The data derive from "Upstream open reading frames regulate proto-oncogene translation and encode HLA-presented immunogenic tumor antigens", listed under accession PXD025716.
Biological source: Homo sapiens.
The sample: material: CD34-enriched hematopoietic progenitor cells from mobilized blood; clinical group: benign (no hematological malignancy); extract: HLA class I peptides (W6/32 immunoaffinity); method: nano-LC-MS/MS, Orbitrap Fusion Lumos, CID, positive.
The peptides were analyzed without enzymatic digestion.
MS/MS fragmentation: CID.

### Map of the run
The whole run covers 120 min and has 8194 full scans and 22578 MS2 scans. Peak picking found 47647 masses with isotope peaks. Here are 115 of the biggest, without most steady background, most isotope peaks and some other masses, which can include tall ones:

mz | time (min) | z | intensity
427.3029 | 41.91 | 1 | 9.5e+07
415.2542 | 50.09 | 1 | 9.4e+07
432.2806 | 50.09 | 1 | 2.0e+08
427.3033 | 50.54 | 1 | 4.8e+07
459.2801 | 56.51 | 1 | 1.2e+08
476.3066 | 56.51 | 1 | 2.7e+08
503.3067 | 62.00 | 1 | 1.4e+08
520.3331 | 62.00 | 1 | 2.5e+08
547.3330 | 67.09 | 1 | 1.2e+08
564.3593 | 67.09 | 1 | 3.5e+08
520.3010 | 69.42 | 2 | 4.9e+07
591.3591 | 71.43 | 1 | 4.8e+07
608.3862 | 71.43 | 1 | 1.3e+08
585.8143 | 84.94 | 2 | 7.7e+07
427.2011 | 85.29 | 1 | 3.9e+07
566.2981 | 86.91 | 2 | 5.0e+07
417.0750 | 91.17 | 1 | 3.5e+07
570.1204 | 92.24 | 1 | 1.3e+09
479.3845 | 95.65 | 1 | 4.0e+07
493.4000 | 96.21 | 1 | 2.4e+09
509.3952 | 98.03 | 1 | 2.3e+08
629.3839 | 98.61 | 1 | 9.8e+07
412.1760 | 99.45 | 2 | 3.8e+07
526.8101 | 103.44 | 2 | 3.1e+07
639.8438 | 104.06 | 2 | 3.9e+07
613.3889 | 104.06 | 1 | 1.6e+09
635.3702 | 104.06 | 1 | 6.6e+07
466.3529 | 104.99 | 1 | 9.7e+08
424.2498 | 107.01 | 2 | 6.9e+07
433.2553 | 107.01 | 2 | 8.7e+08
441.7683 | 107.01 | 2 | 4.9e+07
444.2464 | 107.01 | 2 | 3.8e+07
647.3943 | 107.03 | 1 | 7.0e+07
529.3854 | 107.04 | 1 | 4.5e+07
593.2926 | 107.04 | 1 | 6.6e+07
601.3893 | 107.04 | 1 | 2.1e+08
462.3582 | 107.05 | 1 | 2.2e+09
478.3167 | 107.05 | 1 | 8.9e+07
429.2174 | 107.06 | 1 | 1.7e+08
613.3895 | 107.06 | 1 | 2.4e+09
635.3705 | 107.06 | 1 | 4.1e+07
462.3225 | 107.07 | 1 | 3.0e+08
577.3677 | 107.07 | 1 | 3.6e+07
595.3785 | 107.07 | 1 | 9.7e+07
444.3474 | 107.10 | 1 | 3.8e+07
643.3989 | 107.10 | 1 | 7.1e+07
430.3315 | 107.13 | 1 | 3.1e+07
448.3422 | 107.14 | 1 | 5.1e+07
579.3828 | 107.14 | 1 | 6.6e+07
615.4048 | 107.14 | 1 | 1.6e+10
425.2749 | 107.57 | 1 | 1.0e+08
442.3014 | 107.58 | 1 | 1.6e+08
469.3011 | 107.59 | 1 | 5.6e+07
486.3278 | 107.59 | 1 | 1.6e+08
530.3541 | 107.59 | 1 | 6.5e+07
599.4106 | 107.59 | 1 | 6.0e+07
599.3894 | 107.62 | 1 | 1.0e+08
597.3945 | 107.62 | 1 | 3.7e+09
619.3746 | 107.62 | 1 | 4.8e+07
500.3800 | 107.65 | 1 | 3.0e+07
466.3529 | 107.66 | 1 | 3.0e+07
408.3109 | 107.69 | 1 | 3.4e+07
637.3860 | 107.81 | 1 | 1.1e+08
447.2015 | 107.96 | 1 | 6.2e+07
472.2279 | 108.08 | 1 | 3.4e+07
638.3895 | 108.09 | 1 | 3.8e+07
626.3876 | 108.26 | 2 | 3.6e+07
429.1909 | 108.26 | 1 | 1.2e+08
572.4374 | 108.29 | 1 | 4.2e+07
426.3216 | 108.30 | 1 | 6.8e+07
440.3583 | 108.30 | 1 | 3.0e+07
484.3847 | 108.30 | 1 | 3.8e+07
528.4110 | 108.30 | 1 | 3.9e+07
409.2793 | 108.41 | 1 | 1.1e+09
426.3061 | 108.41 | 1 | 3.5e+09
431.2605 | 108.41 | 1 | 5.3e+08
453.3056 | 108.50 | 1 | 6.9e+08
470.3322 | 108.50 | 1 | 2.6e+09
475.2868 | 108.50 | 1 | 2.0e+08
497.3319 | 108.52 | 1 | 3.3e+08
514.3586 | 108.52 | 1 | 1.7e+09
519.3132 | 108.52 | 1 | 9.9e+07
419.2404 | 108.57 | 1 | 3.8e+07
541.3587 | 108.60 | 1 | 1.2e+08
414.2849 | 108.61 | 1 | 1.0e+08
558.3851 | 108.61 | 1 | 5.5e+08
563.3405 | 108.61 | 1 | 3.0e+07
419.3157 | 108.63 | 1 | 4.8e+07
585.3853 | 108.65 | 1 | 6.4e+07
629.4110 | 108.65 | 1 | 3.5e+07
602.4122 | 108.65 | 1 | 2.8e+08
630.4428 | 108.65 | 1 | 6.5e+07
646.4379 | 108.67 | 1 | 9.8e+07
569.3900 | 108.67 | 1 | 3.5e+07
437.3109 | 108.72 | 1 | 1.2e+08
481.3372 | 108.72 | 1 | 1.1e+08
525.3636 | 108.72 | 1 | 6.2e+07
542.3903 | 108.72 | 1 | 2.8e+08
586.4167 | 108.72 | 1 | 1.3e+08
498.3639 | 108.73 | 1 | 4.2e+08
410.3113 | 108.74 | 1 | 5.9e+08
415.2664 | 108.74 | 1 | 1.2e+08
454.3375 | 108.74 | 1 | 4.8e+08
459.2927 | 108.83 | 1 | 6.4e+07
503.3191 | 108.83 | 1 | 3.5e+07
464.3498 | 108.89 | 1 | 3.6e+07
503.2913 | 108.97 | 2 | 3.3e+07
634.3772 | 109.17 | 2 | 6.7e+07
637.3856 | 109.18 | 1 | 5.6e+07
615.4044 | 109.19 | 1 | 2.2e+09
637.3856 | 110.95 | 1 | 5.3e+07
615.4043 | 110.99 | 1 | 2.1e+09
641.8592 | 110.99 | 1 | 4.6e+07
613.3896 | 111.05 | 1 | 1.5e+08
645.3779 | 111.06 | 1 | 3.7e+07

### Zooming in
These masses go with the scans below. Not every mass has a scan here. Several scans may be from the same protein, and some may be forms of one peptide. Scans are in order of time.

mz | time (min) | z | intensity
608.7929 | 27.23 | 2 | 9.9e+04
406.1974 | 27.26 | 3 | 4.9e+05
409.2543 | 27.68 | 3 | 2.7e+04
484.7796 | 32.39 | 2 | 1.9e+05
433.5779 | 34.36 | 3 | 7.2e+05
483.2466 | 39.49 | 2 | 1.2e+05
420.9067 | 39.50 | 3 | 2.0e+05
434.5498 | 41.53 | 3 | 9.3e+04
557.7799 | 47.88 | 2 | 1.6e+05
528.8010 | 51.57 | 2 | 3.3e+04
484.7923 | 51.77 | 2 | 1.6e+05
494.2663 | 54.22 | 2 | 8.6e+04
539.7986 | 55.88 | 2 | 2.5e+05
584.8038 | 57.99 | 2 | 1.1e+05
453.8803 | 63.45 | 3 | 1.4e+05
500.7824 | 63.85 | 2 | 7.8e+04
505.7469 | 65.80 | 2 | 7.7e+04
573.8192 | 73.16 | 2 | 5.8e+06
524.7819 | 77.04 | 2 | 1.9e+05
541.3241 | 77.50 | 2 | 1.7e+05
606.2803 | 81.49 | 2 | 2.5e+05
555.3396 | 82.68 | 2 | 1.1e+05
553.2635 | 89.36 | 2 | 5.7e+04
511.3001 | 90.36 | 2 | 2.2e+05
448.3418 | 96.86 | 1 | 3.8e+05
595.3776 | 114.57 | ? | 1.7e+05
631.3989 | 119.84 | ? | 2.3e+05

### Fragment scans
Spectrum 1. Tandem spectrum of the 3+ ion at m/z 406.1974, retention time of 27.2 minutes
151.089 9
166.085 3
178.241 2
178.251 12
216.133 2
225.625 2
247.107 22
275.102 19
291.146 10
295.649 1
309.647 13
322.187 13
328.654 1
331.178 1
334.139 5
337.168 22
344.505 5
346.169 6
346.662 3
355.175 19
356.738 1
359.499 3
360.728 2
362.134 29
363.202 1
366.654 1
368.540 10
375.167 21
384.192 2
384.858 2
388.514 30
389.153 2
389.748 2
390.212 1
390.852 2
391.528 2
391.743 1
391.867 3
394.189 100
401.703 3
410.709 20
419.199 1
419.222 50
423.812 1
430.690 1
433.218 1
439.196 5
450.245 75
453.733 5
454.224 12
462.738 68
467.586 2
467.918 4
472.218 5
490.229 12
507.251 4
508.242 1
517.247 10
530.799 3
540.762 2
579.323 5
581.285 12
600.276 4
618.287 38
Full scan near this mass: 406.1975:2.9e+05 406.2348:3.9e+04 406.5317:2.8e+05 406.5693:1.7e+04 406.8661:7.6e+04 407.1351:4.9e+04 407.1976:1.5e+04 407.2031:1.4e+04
Peak assignments: 166.085 y1, 216.133 int SK, 225.625 y3^2+, 275.102 b2-18, 291.146 y4^2+, 309.647 b5-18^2+, 322.187 y2, 346.662 y5-17^2+, 355.175 y5^2+, 362.134 b3-18, 375.167 b6-18^2+, 410.709 y6-17^2+, 419.222 y6^2+, 433.218 y3-17, 439.196 b7-18^2+, 450.245 y3, 453.733 y7-18^2+, 454.224 y7-17^2+, 462.738 y7^2+, 490.229 b4-18, 507.251 int YSKQ, 508.242 b4, 517.247 b8-18^2+, 581.285 y4, 618.287 b5-18
Peptide matches:
1. EYSKQMQRF - 0.99

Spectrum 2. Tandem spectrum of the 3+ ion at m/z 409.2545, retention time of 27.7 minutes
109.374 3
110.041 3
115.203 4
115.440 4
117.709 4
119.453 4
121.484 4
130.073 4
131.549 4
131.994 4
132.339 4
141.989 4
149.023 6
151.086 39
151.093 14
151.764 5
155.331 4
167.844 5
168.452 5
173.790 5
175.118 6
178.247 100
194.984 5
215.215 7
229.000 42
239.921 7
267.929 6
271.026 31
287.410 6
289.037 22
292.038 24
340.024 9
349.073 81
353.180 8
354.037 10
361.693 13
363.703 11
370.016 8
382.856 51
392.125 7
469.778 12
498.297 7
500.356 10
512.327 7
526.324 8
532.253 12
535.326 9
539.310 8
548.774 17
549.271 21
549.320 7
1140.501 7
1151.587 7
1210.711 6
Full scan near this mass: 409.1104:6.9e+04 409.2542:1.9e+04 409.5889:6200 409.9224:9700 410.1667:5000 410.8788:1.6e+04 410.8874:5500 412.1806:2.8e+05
Peak assignments: 175.118 y1, 363.703 b6^2+, 469.778 b8^2+, 500.356 y4, 526.324 b9^2+, 535.326 y9^2+
Peptide matches:
1. RLANRDLVLR - 0.70

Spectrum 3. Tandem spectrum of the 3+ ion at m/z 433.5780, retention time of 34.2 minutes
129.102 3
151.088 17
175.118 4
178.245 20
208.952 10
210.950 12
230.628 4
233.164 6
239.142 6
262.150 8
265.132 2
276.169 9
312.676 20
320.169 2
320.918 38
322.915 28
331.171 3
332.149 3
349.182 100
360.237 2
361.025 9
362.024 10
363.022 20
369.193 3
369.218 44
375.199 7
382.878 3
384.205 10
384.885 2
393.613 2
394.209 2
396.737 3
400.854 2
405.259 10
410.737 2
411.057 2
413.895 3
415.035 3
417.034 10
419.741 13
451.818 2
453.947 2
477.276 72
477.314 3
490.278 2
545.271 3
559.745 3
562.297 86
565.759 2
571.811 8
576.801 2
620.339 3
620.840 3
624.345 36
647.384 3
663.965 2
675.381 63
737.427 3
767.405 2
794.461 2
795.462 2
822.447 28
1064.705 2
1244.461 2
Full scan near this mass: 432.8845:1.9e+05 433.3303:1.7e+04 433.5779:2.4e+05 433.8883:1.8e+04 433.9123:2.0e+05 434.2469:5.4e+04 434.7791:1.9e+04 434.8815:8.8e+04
Peak assignments: 175.118 y1, 230.628 y4-17^2+, 239.142 y4^2+, 262.150 y2, 276.169 int FK, 312.676 y5^2+, 320.169 b2, 331.171 y3-18, 349.182 y3, 369.218 y6^2+, 405.259 a3, 477.276 y4, 490.278 y8^2+, 545.271 b4-17, 562.297 b4, 571.811 y9^2+, 624.345 y5, 647.384 a5, 675.381 b5, 737.427 y6, 822.447 b6
Peptide matches:
1. RYIEIFKSSR - 0.99

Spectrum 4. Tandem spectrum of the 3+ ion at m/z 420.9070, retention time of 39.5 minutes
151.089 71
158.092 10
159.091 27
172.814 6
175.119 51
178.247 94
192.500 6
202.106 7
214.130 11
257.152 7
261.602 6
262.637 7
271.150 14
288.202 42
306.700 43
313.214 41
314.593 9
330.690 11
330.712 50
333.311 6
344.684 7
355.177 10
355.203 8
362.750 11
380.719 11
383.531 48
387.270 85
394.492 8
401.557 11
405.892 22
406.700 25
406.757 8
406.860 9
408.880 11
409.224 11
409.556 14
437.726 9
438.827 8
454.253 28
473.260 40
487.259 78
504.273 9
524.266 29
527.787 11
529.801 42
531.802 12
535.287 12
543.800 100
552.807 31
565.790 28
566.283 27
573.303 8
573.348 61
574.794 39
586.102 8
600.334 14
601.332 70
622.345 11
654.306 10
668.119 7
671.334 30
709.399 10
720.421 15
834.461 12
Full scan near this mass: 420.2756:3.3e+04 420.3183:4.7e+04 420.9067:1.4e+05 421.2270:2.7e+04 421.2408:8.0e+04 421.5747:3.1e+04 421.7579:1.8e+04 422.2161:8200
Peak assignments: 158.092 y1-17, 159.091 immonium W, 175.119 y1, 214.130 b3^2+, 262.637 b4-17^2+, 271.150 b2, 288.202 y2, 344.684 b5^2+, 387.270 y3, 409.224 y6-17^2+, 437.726 b6^2+, 487.259 b7^2+, 524.266 b4-17, 535.287 b8-17^2+, 543.800 b8^2+, 552.807 y8^2+, 573.348 y4, 671.334 b5-17, 720.421 y5, 834.461 y6
Peptide matches:
1. RNRNFWVLR - 0.99

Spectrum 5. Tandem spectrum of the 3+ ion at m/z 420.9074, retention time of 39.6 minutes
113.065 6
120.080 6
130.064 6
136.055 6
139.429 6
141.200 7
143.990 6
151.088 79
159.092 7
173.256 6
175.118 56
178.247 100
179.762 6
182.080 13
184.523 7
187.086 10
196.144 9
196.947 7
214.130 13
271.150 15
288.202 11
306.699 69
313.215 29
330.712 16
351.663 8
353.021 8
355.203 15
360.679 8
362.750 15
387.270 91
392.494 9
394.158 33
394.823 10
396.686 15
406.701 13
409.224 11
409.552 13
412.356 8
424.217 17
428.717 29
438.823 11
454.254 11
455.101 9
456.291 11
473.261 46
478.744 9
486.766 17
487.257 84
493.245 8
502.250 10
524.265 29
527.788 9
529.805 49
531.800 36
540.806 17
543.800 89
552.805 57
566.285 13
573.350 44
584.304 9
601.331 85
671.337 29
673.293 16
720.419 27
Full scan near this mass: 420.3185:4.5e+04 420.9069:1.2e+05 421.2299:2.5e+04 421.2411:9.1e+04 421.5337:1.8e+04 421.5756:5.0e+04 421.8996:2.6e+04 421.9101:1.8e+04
The same precursor as scan 4 and at about the same time. The peaks in common include scan 4's b7^2+, b8^2+, y1, y2, y3, y4, y5 and y8^2+.
Peak assignments: 120.080 immonium F, 159.092 immonium W, 175.118 y1, 214.130 b3^2+, 271.150 b2, 288.202 y2, 387.270 y3, 409.224 y6-17^2+, 428.717 b6-18^2+, 478.744 b7-17^2+, 487.257 b7^2+, 524.265 b4-17, 543.800 b8^2+, 552.805 y8^2+, 573.350 y4, 671.337 b5-17, 720.419 y5
Peptide matches:
1. RNRNFWVLR - 0.99

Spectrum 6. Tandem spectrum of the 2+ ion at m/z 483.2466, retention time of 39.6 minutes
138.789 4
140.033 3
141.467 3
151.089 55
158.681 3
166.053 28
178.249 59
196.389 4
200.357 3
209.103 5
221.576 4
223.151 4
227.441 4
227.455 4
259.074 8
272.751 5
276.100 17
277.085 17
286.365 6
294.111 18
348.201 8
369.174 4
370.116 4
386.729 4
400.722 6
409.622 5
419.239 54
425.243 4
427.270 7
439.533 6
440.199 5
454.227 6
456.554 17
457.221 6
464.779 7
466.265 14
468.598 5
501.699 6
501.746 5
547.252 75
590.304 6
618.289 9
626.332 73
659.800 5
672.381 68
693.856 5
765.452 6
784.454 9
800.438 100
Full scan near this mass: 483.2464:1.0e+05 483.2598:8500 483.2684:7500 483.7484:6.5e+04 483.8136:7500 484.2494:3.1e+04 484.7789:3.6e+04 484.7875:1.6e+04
Peak assignments: 166.053 y1, 209.103 int HA, 276.100 y2-18, 277.085 y2-17, 294.111 y2, 348.201 b3, 400.722 b8^2+, 419.239 b4, 547.252 y5, 618.289 y6, 672.381 b7, 800.438 b8
Peptide matches:
1. LPHAPGVQM[Oxidation] - 0.99

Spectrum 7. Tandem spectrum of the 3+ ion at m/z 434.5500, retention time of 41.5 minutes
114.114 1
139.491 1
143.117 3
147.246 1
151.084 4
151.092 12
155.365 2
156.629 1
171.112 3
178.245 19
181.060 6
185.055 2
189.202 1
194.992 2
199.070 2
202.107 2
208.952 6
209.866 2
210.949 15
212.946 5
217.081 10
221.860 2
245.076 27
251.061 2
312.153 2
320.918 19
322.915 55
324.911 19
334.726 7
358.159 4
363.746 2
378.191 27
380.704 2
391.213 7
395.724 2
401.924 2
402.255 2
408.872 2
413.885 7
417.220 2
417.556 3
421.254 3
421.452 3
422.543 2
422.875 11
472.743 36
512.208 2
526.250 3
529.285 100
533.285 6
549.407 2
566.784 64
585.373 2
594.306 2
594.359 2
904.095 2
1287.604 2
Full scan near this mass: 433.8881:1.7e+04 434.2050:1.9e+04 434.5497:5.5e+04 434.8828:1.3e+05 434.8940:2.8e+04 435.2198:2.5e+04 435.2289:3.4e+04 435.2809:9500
Peak assignments: 217.081 a2, 245.076 b2, 358.159 b3, 391.213 y6^2+, 472.743 y7^2+, 526.250 y4, 529.285 y8^2+
Peptide matches:
1. DELYRVSKEY - 0.90

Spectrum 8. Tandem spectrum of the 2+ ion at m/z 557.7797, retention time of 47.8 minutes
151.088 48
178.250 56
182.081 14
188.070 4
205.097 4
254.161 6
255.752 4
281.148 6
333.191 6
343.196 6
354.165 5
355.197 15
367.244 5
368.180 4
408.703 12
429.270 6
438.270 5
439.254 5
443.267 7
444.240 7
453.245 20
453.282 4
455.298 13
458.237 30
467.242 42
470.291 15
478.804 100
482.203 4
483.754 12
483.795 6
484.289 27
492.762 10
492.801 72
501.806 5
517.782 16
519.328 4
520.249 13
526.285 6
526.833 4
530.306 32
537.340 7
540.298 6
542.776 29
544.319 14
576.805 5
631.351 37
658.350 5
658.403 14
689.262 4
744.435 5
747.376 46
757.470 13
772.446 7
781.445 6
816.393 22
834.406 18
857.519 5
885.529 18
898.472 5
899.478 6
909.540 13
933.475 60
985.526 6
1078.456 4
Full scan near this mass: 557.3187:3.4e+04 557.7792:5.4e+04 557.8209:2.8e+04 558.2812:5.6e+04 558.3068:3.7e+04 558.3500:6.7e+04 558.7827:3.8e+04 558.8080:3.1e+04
Peak assignments: 182.081 y1, 281.148 y2, 343.196 int GVSV, 368.180 y3, 408.703 b8-18^2+, 458.237 b9-18^2+, 520.249 b4, 747.376 b7, 816.393 b8-18, 834.406 b8, 898.472 y8, 933.475 b9
Peptide matches:
1. SEFRAGVSVY - 0.99
Probably co-isolated: RPLYKNIVL, 2+, precursor 558.35. Ions: 254.161 b2, 367.244 b3, 530.306 b4, 658.403 b5, 772.446 b6, 885.529 b7

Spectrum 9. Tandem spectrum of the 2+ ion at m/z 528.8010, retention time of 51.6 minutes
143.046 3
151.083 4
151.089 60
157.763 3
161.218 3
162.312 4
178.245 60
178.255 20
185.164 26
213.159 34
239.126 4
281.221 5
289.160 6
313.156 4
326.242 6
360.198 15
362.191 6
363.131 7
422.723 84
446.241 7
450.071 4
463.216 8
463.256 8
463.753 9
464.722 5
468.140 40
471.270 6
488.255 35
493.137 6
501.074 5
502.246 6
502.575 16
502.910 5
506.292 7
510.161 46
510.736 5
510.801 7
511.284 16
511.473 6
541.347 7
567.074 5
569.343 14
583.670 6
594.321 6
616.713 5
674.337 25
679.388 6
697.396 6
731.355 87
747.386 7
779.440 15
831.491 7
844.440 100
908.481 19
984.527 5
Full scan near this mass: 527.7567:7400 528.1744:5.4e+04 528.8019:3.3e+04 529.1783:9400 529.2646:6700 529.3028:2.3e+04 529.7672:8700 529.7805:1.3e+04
Peak assignments: 185.164 a2, 213.159 b2, 289.160 y2, 326.242 b3, 360.198 y3, 422.723 y7^2+, 488.255 y4, 541.347 a5, 569.343 b5, 674.337 y5, 679.388 b6-18, 697.396 b6, 731.355 y6, 844.440 y7
Peptide matches:
1. VLLGWQANR - 0.99

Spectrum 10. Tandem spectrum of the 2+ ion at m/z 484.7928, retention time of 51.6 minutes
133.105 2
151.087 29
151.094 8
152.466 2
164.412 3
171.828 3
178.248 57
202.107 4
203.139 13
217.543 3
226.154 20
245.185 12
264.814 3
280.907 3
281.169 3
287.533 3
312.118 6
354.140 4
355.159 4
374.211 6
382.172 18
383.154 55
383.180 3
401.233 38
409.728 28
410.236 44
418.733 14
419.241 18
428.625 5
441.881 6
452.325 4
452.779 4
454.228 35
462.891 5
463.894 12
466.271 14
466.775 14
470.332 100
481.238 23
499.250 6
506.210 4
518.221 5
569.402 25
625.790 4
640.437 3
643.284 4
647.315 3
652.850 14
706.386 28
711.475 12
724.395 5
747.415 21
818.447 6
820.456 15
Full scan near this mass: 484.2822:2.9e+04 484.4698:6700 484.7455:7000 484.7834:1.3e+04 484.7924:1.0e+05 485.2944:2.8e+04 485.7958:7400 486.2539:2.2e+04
Peak assignments: 226.154 int PK, 245.185 y2, 312.118 b3-17, 382.172 b4-18, 383.154 b4-17, 410.236 b8-18^2+, 419.241 b8^2+, 452.325 y4-18, 470.332 y4, 481.238 b5-18, 499.250 b5, 569.402 y5, 640.437 y6, 706.386 b7-18, 711.475 y7, 724.395 b7, 820.456 b8-17
Peptide matches:
1. QEAAVPKIL - 0.99

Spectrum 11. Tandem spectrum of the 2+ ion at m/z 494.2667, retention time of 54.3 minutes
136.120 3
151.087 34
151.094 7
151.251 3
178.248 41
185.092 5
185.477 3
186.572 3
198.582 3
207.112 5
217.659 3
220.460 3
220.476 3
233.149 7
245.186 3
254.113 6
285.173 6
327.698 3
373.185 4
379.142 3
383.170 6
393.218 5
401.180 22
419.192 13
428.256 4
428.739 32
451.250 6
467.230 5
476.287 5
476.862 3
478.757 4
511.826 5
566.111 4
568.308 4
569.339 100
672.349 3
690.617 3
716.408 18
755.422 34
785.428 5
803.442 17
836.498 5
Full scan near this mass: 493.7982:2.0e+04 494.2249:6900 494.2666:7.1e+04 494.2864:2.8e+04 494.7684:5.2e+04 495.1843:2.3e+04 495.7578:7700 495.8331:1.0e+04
Peak assignments: 185.092 b2, 254.113 b3-18, 285.173 y5^2+, 393.218 y7-18^2+, 401.180 b4-18, 419.192 b4, 569.339 y5, 672.349 b6, 716.408 y6, 785.428 y7-18, 803.442 y7
Peptide matches:
1. SPSFPRPSL - 0.99

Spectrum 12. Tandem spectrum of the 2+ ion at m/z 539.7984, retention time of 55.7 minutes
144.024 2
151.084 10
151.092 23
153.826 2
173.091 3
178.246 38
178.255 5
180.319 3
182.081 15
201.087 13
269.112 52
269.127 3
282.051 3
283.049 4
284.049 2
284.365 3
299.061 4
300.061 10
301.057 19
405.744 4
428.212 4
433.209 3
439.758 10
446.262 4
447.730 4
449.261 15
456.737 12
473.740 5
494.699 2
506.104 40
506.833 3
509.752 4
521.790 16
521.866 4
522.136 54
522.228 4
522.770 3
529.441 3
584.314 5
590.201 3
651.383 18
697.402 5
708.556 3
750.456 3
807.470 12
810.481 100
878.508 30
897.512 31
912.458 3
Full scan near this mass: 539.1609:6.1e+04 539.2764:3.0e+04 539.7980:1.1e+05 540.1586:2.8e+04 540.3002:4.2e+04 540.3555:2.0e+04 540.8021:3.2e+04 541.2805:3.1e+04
Peak assignments: 173.091 a2, 182.081 y1, 201.087 b2, 269.112 y2, 405.744 b8^2+, 428.212 b5, 439.758 y8^2+, 449.261 b9^2+, 584.314 b6, 651.383 y5, 697.402 b7, 750.456 y6, 807.470 y7, 810.481 b8, 878.508 y8, 897.512 b9
Peptide matches:
1. AEAGVRLLSY - 0.99

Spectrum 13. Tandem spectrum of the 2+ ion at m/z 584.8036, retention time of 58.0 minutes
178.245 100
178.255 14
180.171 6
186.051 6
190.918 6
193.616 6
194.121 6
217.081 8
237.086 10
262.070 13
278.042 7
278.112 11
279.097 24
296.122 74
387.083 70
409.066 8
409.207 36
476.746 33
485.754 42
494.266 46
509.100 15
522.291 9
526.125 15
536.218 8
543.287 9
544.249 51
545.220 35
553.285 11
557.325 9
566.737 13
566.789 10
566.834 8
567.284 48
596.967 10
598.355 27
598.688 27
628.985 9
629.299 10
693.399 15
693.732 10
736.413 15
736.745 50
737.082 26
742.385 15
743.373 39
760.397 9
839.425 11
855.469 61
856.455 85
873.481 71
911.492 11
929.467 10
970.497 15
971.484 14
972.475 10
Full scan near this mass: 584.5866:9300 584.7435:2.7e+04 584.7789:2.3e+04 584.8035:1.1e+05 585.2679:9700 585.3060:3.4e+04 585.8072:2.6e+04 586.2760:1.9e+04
Peak assignments: 278.112 y2-18, 279.097 y2-17, 296.122 y2, 409.207 y3, 485.754 b8-17^2+, 494.266 b8^2+, 522.291 y4, 629.299 b5-18, 742.385 b6-18, 743.373 b6-17, 760.397 b6, 855.469 b7-18, 856.455 b7-17, 873.481 b7, 911.492 y7, 970.497 b8-17
Peptide matches:
1. QEKNFLINY - 0.99

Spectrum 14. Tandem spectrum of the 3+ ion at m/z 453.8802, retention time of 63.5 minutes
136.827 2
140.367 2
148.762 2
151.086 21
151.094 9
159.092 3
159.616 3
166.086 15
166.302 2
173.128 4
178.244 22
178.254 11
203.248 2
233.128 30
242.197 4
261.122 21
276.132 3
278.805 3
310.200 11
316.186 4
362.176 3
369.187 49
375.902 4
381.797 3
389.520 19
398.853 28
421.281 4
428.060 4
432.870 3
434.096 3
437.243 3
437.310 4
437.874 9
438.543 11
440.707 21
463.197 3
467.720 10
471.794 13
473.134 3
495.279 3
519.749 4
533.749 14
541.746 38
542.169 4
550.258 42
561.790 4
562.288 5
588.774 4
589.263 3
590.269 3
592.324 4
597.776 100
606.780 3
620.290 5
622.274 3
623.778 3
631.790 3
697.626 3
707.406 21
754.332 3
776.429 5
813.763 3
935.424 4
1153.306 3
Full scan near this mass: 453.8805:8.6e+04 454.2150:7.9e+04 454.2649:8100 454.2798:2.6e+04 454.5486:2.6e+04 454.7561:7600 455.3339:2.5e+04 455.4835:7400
Peak assignments: 159.092 immonium W, 166.086 y1, 233.128 a2, 261.122 b2, 276.132 y2-18, 440.707 b7^2+, 463.197 y3-17, 533.749 b8^2+, 541.746 y8-17^2+, 550.258 y8^2+, 588.774 b9-18^2+, 589.263 b9-17^2+, 597.776 b9^2+, 620.290 int PFTHH, 631.790 y9^2+
Peptide matches:
1. PYPFTHHWQF - 0.99

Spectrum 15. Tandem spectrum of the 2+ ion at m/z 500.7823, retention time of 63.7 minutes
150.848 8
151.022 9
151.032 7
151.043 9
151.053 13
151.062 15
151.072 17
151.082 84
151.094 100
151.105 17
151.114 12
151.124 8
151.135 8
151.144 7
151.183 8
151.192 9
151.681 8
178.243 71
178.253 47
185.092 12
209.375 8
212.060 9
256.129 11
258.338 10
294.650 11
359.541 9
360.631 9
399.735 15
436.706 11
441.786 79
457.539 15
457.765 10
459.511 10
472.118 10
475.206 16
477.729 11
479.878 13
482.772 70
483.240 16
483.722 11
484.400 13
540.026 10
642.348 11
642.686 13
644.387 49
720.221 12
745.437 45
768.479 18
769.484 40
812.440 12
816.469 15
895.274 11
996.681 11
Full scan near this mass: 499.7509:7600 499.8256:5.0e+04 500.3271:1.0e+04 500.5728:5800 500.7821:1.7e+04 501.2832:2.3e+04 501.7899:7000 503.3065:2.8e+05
Peak assignments: 185.092 b2, 256.129 b3, 399.735 y7-18^2+, 644.387 y5, 745.437 y6, 812.440 b7, 816.469 y7
Peptide matches:
1. SPATWRLGL - 0.90

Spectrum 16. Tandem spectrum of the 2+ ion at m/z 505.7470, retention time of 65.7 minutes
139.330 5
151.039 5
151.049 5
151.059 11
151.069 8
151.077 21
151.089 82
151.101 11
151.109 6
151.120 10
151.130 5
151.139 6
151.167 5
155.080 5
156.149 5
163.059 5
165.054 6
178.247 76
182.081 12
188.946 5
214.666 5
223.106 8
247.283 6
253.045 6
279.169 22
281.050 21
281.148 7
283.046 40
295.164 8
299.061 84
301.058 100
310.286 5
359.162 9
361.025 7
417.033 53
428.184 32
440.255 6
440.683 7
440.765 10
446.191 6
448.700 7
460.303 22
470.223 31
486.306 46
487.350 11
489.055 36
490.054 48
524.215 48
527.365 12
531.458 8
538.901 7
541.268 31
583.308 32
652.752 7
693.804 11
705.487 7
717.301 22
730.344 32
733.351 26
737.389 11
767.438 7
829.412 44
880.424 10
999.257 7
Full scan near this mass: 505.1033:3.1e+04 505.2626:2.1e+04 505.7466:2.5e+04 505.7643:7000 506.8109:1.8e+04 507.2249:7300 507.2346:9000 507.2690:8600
Peak assignments: 182.081 y1, 281.148 y2, 428.184 y3, 470.223 b5, 541.268 y4, 583.308 b6, 730.344 b7, 737.389 y6, 829.412 b8
Peptide matches:
1. ADSPVLM[Oxidation]VY - 0.99

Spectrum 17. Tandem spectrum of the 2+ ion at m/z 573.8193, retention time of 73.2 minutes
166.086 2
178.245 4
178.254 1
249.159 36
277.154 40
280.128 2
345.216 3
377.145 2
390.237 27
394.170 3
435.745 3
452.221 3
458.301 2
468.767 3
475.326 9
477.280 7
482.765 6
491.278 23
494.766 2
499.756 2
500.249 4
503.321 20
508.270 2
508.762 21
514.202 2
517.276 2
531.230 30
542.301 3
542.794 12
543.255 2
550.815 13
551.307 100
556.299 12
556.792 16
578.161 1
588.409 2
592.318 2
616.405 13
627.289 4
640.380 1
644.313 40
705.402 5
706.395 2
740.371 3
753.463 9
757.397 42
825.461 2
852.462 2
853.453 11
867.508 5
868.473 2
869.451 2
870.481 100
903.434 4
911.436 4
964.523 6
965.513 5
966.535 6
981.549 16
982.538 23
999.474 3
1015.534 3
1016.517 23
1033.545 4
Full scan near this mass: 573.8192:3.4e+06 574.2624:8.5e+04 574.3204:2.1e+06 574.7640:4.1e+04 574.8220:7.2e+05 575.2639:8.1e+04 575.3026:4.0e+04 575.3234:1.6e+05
Peak assignments: 166.086 y1, 249.159 a2, 277.154 b2, 280.128 y2, 377.145 y3-17, 390.237 b3, 394.170 y3, 435.745 y7^2+, 475.326 a4, 482.765 b8-17^2+, 491.278 b8^2+, 503.321 b4, 508.762 y8-17^2+, 514.202 y4-17, 517.276 y8^2+, 531.230 y4, 588.409 a5, 616.405 b5, 627.289 y5-17, 644.313 y5, 740.371 y6-17, 753.463 b6, 757.397 y6, 853.453 y7-17, 867.508 b7, 870.481 y7, 964.523 b8-17, 981.549 b8, 1016.517 y8-17, 1033.545 y8
Peptide matches:
1. IYLLIHNNF - 0.99

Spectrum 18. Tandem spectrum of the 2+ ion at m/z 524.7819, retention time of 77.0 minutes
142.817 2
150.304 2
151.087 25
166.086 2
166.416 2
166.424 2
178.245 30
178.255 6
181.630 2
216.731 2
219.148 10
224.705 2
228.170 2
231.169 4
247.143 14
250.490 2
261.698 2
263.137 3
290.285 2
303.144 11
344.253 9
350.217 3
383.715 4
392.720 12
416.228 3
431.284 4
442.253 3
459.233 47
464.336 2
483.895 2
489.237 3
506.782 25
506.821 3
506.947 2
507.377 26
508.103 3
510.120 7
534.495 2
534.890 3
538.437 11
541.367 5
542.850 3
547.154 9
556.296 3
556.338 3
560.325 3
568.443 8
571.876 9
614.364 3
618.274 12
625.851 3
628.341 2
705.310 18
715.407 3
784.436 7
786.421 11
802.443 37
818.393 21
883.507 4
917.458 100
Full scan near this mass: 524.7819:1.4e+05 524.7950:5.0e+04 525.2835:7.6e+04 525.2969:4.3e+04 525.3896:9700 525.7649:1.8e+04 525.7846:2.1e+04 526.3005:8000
Peak assignments: 231.169 y2, 263.137 b2, 344.253 y3, 431.284 y4, 489.237 b4, 560.325 y5, 618.274 b5, 705.310 b6, 786.421 y7, 818.393 b7, 917.458 b8
Peptide matches:
1. VYPEESLVI - 0.99
Probably co-isolated: VFSTVVIHF, 2+, precursor 524.79. Ions: 166.086 y1, 247.143 b2, 303.144 y2, 416.228 y3, 614.364 y5, 715.407 y6, 802.443 y7

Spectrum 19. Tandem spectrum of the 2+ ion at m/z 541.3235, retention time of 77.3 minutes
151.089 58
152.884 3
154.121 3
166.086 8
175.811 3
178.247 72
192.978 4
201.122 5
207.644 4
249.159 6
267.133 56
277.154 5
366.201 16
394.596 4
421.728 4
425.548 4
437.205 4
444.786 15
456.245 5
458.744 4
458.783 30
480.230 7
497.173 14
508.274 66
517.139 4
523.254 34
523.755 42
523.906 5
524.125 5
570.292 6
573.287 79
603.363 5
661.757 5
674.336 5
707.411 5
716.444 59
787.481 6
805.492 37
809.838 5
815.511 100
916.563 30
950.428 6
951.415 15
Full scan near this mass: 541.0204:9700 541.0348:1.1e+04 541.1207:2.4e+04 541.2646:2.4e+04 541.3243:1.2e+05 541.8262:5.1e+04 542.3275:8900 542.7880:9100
Peak assignments: 166.086 y1, 201.122 int VT, 249.159 a2, 267.133 y2, 277.154 b2, 366.201 y3, 458.783 b8^2+, 603.363 b5, 716.444 b6, 787.481 y7-18, 805.492 y7, 815.511 b7, 916.563 b8
Peptide matches:
1. LYGRLLVTF - 0.99

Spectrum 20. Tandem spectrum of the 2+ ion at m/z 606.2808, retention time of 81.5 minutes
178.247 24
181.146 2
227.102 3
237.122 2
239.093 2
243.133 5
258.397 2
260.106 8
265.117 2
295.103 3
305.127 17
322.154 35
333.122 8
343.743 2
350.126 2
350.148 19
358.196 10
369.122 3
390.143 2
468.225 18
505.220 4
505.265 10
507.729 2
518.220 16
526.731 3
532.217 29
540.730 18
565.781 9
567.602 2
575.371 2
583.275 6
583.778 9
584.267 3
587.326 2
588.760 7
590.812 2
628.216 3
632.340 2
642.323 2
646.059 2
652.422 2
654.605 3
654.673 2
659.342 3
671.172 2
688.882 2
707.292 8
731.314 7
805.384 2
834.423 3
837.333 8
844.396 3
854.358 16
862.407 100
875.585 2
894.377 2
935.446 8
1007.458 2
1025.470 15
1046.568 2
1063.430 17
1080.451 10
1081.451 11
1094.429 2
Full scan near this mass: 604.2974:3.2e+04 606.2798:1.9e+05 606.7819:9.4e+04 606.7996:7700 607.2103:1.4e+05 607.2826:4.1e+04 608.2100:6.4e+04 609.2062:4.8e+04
Peak assignments: 227.102 int PE, 243.133 y2-18, 322.154 a2, 350.148 b2, 358.196 y3, 505.220 int GYHF, 505.265 y4, 540.730 b8^2+, 642.323 y5, 707.292 b5, 805.384 y6, 844.396 y7-18, 854.358 b6, 862.407 y7, 1007.458 y8-18, 1025.470 y8, 1080.451 b8, 1081.451 b8 isotope
Peptide matches:
1. WYGYHFPEL - 0.99

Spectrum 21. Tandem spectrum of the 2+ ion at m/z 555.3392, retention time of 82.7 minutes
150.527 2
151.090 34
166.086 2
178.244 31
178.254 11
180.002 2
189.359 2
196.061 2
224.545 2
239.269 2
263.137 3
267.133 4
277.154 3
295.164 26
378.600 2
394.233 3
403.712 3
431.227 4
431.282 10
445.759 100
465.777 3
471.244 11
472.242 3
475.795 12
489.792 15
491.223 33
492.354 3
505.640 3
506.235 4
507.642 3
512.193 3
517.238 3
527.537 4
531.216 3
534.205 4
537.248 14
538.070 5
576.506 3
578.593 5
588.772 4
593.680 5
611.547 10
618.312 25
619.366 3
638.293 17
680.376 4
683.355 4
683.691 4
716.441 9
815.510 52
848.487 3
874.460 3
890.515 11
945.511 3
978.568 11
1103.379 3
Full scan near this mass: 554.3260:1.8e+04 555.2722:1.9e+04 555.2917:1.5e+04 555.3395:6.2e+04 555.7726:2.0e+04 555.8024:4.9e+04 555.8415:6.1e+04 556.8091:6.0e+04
Peak assignments: 277.154 b2, 295.164 y2, 394.233 y3, 489.792 b8^2+, 716.441 b6, 815.510 b7, 978.568 b8
Peptide matches:
1. LYLRGLVYL - 0.99

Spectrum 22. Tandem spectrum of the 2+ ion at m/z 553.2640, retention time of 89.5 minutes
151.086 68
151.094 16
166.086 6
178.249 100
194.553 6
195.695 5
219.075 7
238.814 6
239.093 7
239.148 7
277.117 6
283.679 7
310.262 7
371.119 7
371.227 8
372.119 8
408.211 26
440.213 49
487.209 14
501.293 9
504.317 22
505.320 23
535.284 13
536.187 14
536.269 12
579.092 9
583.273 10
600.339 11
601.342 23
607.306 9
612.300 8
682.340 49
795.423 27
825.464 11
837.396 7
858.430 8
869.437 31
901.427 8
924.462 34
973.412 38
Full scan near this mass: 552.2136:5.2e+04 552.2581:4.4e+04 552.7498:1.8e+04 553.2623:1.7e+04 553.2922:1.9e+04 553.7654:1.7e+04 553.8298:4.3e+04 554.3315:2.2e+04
Peak assignments: none made
Peptide matches: no peptide assigned

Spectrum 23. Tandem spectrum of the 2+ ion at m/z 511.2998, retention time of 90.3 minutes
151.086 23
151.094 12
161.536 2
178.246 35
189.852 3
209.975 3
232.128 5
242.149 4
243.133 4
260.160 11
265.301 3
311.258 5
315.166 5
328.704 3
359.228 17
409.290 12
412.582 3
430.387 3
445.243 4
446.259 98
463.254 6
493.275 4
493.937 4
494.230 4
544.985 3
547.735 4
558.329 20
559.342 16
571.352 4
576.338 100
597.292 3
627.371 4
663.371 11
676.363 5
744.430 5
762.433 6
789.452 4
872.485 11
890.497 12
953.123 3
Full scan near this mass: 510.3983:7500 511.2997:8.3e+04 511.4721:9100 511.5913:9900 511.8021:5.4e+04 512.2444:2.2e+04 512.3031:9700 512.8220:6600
Peak assignments: 242.149 y2-18, 243.133 y2-17, 260.160 y2, 315.166 int SVQ, 359.228 y3, 445.243 b4-18, 446.259 y4, 463.254 b4, 558.329 b5-18, 559.342 y5, 576.338 b5, 663.371 b6, 744.430 b7-18, 762.433 b7, 872.485 b8-18, 890.497 b8
Peptide matches:
1. VYSIISVQL - 0.99

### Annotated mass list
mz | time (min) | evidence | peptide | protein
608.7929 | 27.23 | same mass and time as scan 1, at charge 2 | EYSKQMQRF | HDAC1 (or a close relative)
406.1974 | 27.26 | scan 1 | EYSKQMQRF | HDAC1 (or a close relative)
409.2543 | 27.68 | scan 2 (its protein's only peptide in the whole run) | RLANRDLVLR (uncertain) | ACAD10, if the peptide is right (rests on one peptide)
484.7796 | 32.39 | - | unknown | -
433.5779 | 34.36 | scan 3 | RYIEIFKSSR | HNRNPH1 (or a close relative)
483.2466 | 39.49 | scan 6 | LPHAPGVQM[Oxidation] | HDAC1 (or a close relative)
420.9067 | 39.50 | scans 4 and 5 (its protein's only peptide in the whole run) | RNRNFWVLR | ZNF282 (rests on one peptide)
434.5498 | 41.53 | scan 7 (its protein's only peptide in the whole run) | DELYRVSKEY | TNFAIP8L2 (rests on one peptide)
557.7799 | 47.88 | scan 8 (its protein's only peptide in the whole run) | SEFRAGVSVY | CMBL (rests on one peptide)
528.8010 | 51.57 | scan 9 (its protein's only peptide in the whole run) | VLLGWQANR | MTLN (rests on one peptide)
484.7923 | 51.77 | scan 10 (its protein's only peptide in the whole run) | QEAAVPKIL | HEMGN (rests on one peptide)
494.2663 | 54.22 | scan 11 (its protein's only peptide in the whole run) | SPSFPRPSL | ZNF592 (rests on one peptide)
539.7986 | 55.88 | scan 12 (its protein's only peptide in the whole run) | AEAGVRLLSY | PHGDH (rests on one peptide)
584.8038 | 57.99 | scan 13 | QEKNFLINY | SNX5
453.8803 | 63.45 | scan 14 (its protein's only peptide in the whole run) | PYPFTHHWQF | UTP14A (rests on one peptide)
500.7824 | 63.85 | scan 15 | SPATWRLGL | PPP1R12A
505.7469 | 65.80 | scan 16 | ADSPVLM[Oxidation]VY | HNRNPL
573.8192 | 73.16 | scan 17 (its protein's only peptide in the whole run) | IYLLIHNNF | CD53 (rests on one peptide)
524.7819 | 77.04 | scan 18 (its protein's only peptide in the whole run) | VYPEESLVI | XRCC6 (rests on one peptide)
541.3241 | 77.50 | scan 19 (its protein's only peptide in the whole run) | LYGRLLVTF | IGHMBP2 (rests on one peptide)
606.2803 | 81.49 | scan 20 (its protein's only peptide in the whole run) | WYGYHFPEL | NOP56 (rests on one peptide)
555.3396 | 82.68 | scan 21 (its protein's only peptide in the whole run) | LYLRGLVYL | DENND3 (rests on one peptide)
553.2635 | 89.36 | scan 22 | unknown | -
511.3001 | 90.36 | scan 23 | VYSIISVQL | TMBIM1
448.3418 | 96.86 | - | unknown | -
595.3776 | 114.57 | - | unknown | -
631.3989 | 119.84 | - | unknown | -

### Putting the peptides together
- Scans 1 and 6: 2 peptides of Histone deacetylase 1 (HDAC1, Q13547). These scans cover residues 86-94 and 373-381 of its 482 residues. Each could also come from a close relative.